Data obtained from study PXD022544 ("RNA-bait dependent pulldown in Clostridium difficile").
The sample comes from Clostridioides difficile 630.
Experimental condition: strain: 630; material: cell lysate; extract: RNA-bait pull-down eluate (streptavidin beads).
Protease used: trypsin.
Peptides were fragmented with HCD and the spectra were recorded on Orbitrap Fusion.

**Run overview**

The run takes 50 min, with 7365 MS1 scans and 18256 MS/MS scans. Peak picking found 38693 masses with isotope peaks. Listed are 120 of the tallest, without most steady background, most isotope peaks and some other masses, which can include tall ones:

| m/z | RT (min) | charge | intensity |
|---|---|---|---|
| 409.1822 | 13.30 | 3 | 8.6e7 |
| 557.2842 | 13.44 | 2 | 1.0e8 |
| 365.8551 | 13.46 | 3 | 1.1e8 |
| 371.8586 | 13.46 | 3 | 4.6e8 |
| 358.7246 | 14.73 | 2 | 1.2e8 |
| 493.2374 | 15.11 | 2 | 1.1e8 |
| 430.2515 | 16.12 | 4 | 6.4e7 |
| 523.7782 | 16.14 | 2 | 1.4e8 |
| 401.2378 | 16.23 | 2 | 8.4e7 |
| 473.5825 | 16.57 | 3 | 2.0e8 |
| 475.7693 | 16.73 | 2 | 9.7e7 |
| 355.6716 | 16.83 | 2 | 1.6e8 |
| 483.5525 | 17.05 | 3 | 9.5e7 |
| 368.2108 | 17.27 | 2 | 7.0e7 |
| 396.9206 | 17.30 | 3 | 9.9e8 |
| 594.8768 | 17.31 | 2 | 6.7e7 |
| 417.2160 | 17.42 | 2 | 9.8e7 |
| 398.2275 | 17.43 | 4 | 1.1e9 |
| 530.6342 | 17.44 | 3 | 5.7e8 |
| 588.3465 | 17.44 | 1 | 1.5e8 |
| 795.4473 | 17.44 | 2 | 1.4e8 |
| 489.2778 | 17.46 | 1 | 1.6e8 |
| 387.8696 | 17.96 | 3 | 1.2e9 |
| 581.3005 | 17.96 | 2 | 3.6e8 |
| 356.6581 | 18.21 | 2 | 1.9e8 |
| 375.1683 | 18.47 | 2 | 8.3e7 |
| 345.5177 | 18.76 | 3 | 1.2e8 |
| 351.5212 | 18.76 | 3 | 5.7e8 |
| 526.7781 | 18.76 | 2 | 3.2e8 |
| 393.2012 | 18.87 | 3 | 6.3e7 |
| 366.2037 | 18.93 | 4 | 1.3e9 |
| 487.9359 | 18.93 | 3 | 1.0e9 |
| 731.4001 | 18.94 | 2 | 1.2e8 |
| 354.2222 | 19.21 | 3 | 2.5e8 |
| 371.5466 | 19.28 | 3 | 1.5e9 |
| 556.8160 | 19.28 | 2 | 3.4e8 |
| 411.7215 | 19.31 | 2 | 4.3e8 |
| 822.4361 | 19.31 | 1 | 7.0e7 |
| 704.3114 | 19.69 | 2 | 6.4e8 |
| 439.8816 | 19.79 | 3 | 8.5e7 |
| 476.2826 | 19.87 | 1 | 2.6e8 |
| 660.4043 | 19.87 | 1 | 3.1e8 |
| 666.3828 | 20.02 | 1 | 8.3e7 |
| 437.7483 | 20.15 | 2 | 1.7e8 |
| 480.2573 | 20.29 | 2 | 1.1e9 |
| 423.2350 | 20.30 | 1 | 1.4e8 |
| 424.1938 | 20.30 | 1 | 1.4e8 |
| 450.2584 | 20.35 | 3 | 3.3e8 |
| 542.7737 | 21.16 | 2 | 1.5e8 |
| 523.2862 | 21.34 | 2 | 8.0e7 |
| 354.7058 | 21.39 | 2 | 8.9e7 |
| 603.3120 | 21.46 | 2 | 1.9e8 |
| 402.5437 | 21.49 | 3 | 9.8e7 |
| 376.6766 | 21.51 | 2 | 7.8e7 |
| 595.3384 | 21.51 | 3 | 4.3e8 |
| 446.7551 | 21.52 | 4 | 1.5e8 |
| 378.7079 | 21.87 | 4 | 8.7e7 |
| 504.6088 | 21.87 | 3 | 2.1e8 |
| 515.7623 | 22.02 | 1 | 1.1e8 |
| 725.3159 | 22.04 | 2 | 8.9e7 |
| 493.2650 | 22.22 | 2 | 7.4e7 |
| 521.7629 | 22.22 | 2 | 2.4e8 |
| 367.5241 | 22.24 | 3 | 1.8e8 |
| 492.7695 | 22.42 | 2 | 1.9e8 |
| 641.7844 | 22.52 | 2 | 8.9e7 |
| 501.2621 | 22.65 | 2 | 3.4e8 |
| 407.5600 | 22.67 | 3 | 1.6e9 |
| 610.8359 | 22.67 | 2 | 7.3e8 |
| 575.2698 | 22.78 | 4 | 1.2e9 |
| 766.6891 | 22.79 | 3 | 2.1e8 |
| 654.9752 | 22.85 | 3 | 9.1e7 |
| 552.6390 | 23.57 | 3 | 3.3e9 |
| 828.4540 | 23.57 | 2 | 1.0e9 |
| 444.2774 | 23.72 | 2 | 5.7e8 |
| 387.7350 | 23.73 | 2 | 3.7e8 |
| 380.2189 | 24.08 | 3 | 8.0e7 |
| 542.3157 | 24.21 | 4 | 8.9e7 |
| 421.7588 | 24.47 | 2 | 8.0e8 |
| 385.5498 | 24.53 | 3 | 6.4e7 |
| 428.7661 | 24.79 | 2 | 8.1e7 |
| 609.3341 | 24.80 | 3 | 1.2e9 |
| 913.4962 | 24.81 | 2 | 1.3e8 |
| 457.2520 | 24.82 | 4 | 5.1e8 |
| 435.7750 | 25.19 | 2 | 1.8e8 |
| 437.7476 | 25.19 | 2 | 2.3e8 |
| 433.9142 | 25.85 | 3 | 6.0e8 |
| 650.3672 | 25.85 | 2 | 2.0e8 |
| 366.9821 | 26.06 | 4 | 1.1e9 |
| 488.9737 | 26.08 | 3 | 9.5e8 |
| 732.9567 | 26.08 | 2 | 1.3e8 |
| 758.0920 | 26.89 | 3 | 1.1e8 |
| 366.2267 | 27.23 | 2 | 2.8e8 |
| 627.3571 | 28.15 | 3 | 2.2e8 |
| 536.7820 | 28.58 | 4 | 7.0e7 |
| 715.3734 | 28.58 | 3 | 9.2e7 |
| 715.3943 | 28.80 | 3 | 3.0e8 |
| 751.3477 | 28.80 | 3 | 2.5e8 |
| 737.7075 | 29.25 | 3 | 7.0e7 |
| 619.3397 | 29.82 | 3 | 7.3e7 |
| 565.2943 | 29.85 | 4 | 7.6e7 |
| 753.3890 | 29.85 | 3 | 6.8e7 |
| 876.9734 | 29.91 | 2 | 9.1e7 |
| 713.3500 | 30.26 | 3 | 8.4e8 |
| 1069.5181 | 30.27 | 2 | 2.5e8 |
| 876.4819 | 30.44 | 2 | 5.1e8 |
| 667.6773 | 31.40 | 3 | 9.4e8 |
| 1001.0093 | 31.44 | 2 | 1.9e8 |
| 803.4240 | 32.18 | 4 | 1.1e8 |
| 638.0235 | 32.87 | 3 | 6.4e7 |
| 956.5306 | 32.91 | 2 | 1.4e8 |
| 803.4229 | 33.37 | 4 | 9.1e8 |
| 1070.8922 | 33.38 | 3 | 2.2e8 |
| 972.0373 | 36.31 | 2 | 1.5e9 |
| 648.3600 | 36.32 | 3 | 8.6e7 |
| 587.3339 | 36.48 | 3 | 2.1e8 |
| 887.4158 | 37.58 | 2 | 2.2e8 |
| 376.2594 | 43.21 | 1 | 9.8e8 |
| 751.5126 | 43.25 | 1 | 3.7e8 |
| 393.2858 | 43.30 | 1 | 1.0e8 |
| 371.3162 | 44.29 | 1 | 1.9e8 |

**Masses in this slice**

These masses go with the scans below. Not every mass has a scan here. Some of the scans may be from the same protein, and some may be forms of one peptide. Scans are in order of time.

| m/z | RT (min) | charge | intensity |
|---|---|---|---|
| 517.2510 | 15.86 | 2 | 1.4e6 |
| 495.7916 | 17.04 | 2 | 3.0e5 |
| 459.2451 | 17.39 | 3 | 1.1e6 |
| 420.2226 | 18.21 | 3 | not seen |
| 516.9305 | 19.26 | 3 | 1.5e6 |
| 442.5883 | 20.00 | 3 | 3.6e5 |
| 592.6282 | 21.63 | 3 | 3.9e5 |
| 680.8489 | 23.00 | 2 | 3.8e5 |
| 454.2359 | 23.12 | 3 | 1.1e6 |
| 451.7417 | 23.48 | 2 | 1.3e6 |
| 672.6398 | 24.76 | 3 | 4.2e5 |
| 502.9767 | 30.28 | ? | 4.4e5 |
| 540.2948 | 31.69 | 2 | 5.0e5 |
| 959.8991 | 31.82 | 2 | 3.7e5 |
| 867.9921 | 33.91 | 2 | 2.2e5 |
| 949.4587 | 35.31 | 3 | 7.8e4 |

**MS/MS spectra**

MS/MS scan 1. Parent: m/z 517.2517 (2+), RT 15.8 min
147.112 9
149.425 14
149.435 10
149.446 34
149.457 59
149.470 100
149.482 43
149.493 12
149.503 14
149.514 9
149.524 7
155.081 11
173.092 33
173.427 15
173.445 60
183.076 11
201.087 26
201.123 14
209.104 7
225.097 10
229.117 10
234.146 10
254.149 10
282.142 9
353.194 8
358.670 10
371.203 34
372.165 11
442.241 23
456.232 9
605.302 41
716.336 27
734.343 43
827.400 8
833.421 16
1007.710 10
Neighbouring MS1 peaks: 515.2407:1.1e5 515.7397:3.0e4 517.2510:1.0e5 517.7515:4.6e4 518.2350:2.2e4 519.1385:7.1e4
Matches:
- EAVEYAHSK - 99%
Protein: Fructose-1,6-bisphosphate aldolase (fba, Q188J1)
Fragment assignments:
147.112,y1
173.092,a2
183.076,b2-H2O
201.087,b2
234.146,y2
282.142,b3-H2O
353.194,y3-H2O
358.670,y6-H2O++
371.203,y3
372.165,internal-YAH
442.241,y4
605.302,y5
716.336,y6-H2O
734.343,y6
833.421,y7

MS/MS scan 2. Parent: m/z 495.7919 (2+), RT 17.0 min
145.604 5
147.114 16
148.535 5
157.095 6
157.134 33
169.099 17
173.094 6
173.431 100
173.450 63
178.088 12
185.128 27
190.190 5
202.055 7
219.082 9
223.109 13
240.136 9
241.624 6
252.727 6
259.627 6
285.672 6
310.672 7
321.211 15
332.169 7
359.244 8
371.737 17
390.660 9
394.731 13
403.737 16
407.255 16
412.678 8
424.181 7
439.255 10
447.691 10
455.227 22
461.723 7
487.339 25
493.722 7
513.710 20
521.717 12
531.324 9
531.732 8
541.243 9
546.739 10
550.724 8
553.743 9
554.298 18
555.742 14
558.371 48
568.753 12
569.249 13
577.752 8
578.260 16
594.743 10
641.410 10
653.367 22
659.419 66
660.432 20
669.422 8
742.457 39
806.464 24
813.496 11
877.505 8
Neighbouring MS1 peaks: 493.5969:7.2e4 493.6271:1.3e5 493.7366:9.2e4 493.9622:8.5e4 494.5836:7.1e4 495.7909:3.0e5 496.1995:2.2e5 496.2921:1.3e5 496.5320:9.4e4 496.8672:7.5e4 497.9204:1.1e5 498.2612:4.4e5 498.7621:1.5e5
Matches:
- LAM(ox)TAAIRK - 99%
Protein: Fructose-1,6-bisphosphate aldolase (fba, Q188J1)
Fragment assignments:
147.114,y1
157.134,a2
185.128,b2
321.211,y6-H2O++
332.169,b3
371.737,y7-CH4SO++
394.731,y7-H2O++
403.737,y7++
407.255,y8-CH4SO++
439.255,y8++
487.339,y4
558.371,y5
641.410,y6-H2O
659.419,y6
806.464,y7
813.496,y8-CH4SO
877.505,y8

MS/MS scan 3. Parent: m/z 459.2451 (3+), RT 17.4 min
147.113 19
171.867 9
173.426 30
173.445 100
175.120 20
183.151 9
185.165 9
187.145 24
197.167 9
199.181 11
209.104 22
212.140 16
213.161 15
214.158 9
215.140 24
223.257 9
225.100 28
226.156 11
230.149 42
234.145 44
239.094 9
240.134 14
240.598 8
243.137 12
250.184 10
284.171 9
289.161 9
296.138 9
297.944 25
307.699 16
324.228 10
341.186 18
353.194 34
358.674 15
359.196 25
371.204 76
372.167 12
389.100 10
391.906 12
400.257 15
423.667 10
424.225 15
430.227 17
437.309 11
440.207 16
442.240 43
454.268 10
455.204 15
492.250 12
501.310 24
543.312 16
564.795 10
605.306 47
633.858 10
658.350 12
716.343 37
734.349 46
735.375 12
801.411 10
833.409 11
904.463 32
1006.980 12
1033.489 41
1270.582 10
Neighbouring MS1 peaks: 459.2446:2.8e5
Compared with scan 1, the neutral mass is about 342.22 Da heavier. The peaks in common include that scan's y1, y2, y3, y4, y5, y6 and y7. Shifted by that mass: that scan's b2 to 543.312 (b5 here).
Matches:
- ITKEAVEYAHSK - 99%
Protein: Fructose-1,6-bisphosphate aldolase (fba, Q188J1)
Fragment assignments:
147.113,y1
187.145,a2
209.104,internal-AH
212.140,internal-TK-H2O
215.140,b2
225.100,internal-HS
230.149,internal-TK
234.145,y2
296.138,internal-AHS
353.194,y3-H2O
358.674,y6-H2O++
359.196,internal-TKE
371.204,y3
372.167,internal-YAH
430.227,internal-TKEA
442.240,y4
454.268,b4-H2O
543.312,b5
605.306,y5
716.343,y6-H2O
734.349,y6
833.409,y7
904.463,y8
1033.489,y9

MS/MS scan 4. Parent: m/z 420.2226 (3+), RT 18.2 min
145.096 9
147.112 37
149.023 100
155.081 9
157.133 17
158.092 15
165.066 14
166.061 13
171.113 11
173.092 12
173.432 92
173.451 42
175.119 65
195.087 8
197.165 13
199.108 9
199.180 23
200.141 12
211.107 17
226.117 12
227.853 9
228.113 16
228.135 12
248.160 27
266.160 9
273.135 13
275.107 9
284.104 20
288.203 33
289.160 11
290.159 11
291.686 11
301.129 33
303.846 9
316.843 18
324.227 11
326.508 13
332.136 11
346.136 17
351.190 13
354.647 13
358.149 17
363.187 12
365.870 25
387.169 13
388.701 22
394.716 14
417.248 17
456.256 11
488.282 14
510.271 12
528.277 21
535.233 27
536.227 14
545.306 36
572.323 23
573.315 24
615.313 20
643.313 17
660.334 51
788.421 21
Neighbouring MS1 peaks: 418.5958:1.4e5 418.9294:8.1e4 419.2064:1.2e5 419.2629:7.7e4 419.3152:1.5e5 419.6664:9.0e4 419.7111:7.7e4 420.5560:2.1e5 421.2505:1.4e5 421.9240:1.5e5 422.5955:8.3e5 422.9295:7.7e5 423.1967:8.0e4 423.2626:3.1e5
Matches:
- YHGLKDQELR - 99%
Protein: Lysine--tRNA ligase (lysS, Q181F2)
Fragment assignments:
158.092,y1-NH3
175.119,y1
273.135,a2
288.203,y2
301.129,b2
358.149,b3
365.870,y9+++
394.716,y6++
417.248,y3
528.277,y4-NH3
545.306,y4
643.313,y5-NH3
660.334,y5
788.421,y6

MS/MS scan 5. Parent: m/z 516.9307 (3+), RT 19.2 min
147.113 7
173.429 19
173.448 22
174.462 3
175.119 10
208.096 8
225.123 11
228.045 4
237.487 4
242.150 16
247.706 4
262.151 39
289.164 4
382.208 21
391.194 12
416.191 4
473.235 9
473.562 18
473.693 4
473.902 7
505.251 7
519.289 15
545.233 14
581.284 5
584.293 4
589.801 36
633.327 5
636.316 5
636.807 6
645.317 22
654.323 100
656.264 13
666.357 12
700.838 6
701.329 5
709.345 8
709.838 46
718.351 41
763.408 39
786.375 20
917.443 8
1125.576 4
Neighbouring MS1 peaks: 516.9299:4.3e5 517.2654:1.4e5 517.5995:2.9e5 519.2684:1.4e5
Matches:
- LQESGRDPFKESR - 99%
Protein: Lysine--tRNA ligase (lysS, Q181F2)
Fragment assignments:
175.119,y1
225.123,b2-NH3
242.150,b2
262.151,y2
382.208,y6++
391.194,y3
416.191,internal-SGRD
519.289,y4
581.284,y10-NH3++
589.801,y10++
645.317,y11-H2O++
654.323,y11++
666.357,y5
709.345,y12-H2O++
709.838,y12-NH3++
718.351,y12++
763.408,y6
786.375,b7

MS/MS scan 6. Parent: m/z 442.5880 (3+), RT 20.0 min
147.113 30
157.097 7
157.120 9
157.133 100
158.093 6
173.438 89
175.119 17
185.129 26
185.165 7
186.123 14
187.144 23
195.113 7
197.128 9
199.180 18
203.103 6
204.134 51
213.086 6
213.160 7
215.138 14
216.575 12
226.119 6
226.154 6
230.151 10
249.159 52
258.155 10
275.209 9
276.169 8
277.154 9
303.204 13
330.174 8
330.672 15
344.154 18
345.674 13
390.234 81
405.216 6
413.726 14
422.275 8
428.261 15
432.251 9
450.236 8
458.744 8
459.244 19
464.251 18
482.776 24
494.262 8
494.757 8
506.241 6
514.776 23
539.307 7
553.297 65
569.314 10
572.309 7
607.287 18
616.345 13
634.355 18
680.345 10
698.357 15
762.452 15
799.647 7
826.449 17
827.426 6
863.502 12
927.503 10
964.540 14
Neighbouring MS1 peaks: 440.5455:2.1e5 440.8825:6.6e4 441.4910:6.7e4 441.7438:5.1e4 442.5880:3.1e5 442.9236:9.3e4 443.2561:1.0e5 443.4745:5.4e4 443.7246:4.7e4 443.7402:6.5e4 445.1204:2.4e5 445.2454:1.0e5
Matches:
- ALITTKEM(ox)FKK - 99%
Protein: Fructose-1,6-bisphosphate aldolase (fba, Q188J1)
Fragment assignments:
147.113,y1
157.133,a2
185.129,b2
275.209,y2
405.216,y6-NH3++
413.726,y6++
422.275,y3
432.251,y7-CH4SO++
464.251,y7++
482.776,y8-CH4SO++
514.776,y8++
569.314,y4
634.355,y5-CH4SO
680.345,y5-H2O
698.357,y5
762.452,y6-CH4SO
826.449,y6
863.502,y7-CH4SO
927.503,y7

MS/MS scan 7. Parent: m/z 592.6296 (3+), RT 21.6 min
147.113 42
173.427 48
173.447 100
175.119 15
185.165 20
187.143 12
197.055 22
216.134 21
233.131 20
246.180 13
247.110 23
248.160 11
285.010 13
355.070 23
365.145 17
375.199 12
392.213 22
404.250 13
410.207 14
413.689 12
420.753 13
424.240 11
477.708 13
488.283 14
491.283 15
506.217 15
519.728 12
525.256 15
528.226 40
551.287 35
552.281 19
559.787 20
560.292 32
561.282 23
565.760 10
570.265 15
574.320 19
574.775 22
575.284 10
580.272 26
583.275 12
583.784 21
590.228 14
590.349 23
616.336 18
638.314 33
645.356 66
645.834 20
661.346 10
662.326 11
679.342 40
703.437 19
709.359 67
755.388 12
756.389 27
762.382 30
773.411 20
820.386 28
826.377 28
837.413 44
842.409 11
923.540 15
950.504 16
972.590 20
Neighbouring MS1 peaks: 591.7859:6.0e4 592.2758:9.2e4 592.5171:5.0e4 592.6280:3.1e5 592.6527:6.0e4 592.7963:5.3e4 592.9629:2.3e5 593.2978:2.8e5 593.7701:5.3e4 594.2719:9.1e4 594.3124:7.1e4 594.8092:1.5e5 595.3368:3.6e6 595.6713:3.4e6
Matches:
- SKNSYVM(ox)IQASM(ox)SAVK - 99%
Protein: Fructose-1,6-bisphosphate aldolase (fba, Q188J1)
Fragment assignments:
147.113,y1
216.134,b2
246.180,y2
365.145,internal-NSY
404.250,y4
410.207,y8-H2O++
413.689,b7++
525.256,b9-H2O++
551.287,y5
552.281,a5
574.320,y6-CH4SO
580.272,b5
638.314,y6
645.356,y7-CH4SO
679.342,b6
709.359,y7
762.382,b7-CH4SO
773.411,y8-CH4SO
820.386,y8-NH3
826.377,b7
837.413,y8
950.504,y9

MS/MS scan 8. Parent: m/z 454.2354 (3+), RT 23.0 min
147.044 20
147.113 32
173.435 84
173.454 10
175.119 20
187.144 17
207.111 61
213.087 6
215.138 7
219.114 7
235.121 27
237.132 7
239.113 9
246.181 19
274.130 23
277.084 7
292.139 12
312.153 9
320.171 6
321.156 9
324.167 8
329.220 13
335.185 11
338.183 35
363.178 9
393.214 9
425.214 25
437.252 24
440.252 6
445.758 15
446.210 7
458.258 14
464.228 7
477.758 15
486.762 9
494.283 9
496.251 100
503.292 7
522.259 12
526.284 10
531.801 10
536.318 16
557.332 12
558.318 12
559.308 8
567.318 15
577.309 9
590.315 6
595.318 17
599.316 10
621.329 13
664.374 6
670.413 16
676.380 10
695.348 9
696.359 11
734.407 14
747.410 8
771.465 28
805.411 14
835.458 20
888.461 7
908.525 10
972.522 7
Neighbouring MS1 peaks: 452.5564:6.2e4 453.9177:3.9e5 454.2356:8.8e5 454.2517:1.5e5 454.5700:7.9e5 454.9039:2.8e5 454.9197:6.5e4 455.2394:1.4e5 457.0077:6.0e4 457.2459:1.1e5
Matches:
- YAGPHTLVEM(ox)VK - 99%
Protein: Fructose-1,6-bisphosphate aldolase (fba, Q188J1)
Fragment assignments:
147.113,y1
207.111,a2
246.181,y2
292.139,internal-GPH
329.220,y3-CH4SO
363.178,internal-AGPH
393.214,y3
458.258,y4-CH4SO
477.758,y8-H2O++
486.762,y8++
522.259,y4
526.284,y9-H2O++
557.332,y5-CH4SO
567.318,y11-CH4SO++
590.315,y11-H2O++
599.316,y11++
621.329,y5
670.413,y6-CH4SO
734.407,y6
771.465,y7-CH4SO
835.458,y7
908.525,y8-CH4SO
972.522,y8

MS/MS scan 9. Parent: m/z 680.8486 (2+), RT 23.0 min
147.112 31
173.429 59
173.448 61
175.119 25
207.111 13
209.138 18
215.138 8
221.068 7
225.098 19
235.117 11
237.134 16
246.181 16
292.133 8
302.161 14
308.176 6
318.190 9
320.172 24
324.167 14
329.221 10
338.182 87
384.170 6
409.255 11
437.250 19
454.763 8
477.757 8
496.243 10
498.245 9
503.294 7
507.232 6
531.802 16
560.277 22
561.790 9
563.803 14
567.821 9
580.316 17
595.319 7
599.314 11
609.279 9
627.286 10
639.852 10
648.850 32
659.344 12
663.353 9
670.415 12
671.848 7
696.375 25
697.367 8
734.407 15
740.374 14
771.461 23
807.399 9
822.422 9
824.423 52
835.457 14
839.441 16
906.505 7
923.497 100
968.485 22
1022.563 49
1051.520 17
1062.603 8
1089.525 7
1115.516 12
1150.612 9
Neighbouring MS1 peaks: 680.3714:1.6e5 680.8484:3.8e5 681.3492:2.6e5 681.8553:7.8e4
Same neutral mass as scan 8, in a different charge state and at about the same time. Recurring here: that scan's y1, y2, y6, y7 and y11++.
Matches:
- YAGPHTLVEM(ox)VK - 99%
Protein: Fructose-1,6-bisphosphate aldolase (fba, Q188J1)
Fragment assignments:
147.112,y1
207.111,a2
246.181,y2
292.133,b3
477.757,y8-H2O++
531.802,y10-CH4SO++
563.803,y10++
599.314,y11++
609.279,b6-H2O
627.286,b6
648.850,prec-CH4SO++
670.415,y6-CH4SO
671.848,prec-H2O++
734.407,y6
740.374,b7
771.461,y7-CH4SO
835.457,y7
839.441,b8
968.485,b9
1051.520,b10-CH4SO
1115.516,b10

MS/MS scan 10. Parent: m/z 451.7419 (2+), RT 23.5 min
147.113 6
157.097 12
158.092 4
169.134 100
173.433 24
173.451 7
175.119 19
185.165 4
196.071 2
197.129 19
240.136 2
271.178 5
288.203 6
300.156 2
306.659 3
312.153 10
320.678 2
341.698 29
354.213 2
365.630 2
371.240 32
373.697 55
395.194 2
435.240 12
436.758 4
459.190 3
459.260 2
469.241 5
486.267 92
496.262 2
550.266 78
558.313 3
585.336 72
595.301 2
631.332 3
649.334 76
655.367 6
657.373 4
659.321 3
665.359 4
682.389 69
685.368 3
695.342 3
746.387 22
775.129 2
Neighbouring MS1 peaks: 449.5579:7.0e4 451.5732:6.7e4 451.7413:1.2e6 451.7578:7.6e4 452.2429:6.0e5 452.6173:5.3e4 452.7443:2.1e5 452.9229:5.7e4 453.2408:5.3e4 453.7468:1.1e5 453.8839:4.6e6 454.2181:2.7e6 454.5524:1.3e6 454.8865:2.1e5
Matches:
- GVPVDM(ox)LR - 99%
Protein: Fructose-1,6-bisphosphate aldolase (fba, Q188J1)
Fragment assignments:
157.097,b2
158.092,y1-NH3
175.119,y1
271.178,y2-NH3
288.203,y2
312.153,internal-PVD
341.698,y6-CH4SO++
371.240,y3-CH4SO
373.697,y6++
435.240,y3
459.190,internal-PVDM(ox)
486.267,y4-CH4SO
550.266,y4
585.336,y5-CH4SO
649.334,y5
682.389,y6-CH4SO
746.387,y6

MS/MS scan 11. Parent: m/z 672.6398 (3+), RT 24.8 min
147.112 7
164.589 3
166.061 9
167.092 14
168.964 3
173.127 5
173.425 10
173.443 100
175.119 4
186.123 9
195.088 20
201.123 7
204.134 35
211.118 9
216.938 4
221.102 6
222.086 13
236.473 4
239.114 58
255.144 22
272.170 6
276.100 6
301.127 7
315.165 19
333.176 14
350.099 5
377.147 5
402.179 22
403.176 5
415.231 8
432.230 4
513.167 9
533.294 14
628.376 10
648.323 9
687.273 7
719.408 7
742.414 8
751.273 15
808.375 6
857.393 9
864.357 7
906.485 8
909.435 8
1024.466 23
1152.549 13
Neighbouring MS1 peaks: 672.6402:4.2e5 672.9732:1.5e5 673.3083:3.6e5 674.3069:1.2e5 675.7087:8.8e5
Matches:
- THYSM(ox)DIKDNFDSLEGK - 99%
Protein: Lysine--tRNA ligase (lysS, Q181F2)
Fragment assignments:
147.112,y1
167.092,y3++
173.127,internal-SL-CO
186.123,y2-H2O
201.123,internal-SL
204.134,y2
211.118,a2
221.102,b2-H2O
239.114,b2
315.165,y3-H2O
333.176,y3
350.099,internal-SM(ox)D
377.147,internal-DNF
402.179,b3
513.167,internal-YSM(ox)D
533.294,y5
648.323,y6
687.273,b6-CH4SO
751.273,b6
864.357,b7
909.435,y8
1024.466,y9
1152.549,y10

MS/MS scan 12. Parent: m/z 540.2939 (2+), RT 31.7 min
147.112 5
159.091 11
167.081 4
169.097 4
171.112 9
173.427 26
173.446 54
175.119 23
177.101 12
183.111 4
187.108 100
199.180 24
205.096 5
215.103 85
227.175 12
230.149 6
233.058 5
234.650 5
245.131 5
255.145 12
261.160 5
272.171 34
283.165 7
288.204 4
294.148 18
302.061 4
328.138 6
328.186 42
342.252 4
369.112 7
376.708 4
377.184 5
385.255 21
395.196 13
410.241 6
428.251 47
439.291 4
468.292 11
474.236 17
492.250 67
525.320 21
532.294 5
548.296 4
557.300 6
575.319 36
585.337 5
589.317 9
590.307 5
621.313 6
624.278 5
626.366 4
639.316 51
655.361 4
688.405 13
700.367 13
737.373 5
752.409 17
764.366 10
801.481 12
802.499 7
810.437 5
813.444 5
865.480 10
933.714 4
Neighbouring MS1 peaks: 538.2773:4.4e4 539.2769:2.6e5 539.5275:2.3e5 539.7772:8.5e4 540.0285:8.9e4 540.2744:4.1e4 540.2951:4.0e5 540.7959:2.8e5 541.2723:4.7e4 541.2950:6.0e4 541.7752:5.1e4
Matches:
- DVLLFPTM(ox)K - 99%
Protein: Lysine--tRNA ligase (lysS, Q181F2)
Fragment assignments:
147.112,y1
187.108,a2
199.180,internal-LL-CO
215.103,b2
227.175,internal-LL
230.149,y2-CH4SO
245.131,internal-FP
261.160,internal-LF
294.148,y2
328.186,b3
376.708,y6++
377.184,y3-H2O
395.196,y3
428.251,y4-CH4SO
474.236,y4-H2O
492.250,y4
575.319,y5-CH4SO
621.313,y5-H2O
639.316,y5
688.405,y6-CH4SO
752.409,y6
801.481,y7-CH4SO
865.480,y7

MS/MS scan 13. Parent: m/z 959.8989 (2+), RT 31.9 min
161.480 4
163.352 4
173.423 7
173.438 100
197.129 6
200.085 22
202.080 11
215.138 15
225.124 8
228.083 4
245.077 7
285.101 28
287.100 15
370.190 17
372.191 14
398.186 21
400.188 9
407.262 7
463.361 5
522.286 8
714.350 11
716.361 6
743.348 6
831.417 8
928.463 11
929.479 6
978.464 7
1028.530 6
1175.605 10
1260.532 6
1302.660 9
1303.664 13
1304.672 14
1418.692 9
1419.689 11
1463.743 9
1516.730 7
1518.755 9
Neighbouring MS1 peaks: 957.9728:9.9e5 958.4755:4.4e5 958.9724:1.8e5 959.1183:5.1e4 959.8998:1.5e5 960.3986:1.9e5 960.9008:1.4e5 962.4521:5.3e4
Matches:
- ELGDDEAFEM(ox)DEDFLK - 60%
- another sequence or form - 40%
Protein: Lysine--tRNA ligase (lysS, Q181F2), if the peptide is right
Fragment assignments:
215.138,a2
225.124,b2-H2O
407.262,y3
522.286,y4
1260.532,y10

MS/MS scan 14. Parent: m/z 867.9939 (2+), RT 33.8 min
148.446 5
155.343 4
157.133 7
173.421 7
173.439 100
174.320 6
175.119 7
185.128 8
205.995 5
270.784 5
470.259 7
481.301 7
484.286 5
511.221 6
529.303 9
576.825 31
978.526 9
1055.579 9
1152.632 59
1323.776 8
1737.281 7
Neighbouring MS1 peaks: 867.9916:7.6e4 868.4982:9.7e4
Matches:
- ALEVGLPPTGGLGIGIDR - 90%
Protein: Lysine--tRNA ligase (lysS, Q181F2)
Fragment assignments:
157.133,a2
175.119,y1
185.128,b2
470.259,b5
576.825,y12++
1055.579,y11
1152.632,y12

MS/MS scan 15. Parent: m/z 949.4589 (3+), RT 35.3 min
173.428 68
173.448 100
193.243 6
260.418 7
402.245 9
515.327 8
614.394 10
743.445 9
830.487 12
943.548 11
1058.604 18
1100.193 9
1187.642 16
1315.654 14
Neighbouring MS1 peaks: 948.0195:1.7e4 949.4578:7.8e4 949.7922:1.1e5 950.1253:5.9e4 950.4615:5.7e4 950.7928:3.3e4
Matches:
- M(ox)KNNQQSNEEAQIQEDLSEVLQVR - 90%
Protein: Lysine--tRNA ligase (lysS, Q181F2)
Fragment assignments:
402.245,y3
515.327,y4
614.394,y5
743.445,y6
830.487,y7
943.548,y8
1058.604,y9
1187.642,y10

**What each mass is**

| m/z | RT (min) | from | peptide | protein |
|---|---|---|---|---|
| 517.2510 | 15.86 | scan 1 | EAVEYAHSK | fba |
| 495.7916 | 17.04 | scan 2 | LAM(ox)TAAIRK | fba |
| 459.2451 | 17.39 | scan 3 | ITKEAVEYAHSK | fba |
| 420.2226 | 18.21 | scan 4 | YHGLKDQELR | lysS |
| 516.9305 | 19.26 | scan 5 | LQESGRDPFKESR | lysS |
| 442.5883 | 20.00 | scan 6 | ALITTKEM(ox)FKK | fba |
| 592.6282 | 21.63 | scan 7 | SKNSYVM(ox)IQASM(ox)SAVK | fba |
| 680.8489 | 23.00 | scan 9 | YAGPHTLVEM(ox)VK | fba |
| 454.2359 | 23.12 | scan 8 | YAGPHTLVEM(ox)VK | fba |
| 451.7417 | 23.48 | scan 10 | GVPVDM(ox)LR | fba |
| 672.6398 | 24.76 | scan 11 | THYSM(ox)DIKDNFDSLEGK | lysS |
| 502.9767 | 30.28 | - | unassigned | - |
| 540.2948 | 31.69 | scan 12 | DVLLFPTM(ox)K | lysS |
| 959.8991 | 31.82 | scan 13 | ELGDDEAFEM(ox)DEDFLK (uncertain) | lysS, if the peptide is right |
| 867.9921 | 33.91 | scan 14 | ALEVGLPPTGGLGIGIDR | lysS |
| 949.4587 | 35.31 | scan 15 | M(ox)KNNQQSNEEAQIQEDLSEVLQVR | lysS |

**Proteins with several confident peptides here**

- Scans 1, 2, 3, 6, 7, 8, 9 and 10: 7 peptides of Fructose-1,6-bisphosphate aldolase (fba, Q188J1). These scans cover residues 2-12, 40-67, 116-127, 234-241 and 259-267 of its 308 residues.
- Scans 4, 5, 11, 12, 14 and 15: 6 peptides of Lysine--tRNA ligase (lysS, Q181F2). These scans cover residues 1-24, 31-43, 47-63, 153-162, 459-476 and 489-497 of its 509 residues. Scan 13 may belong here too.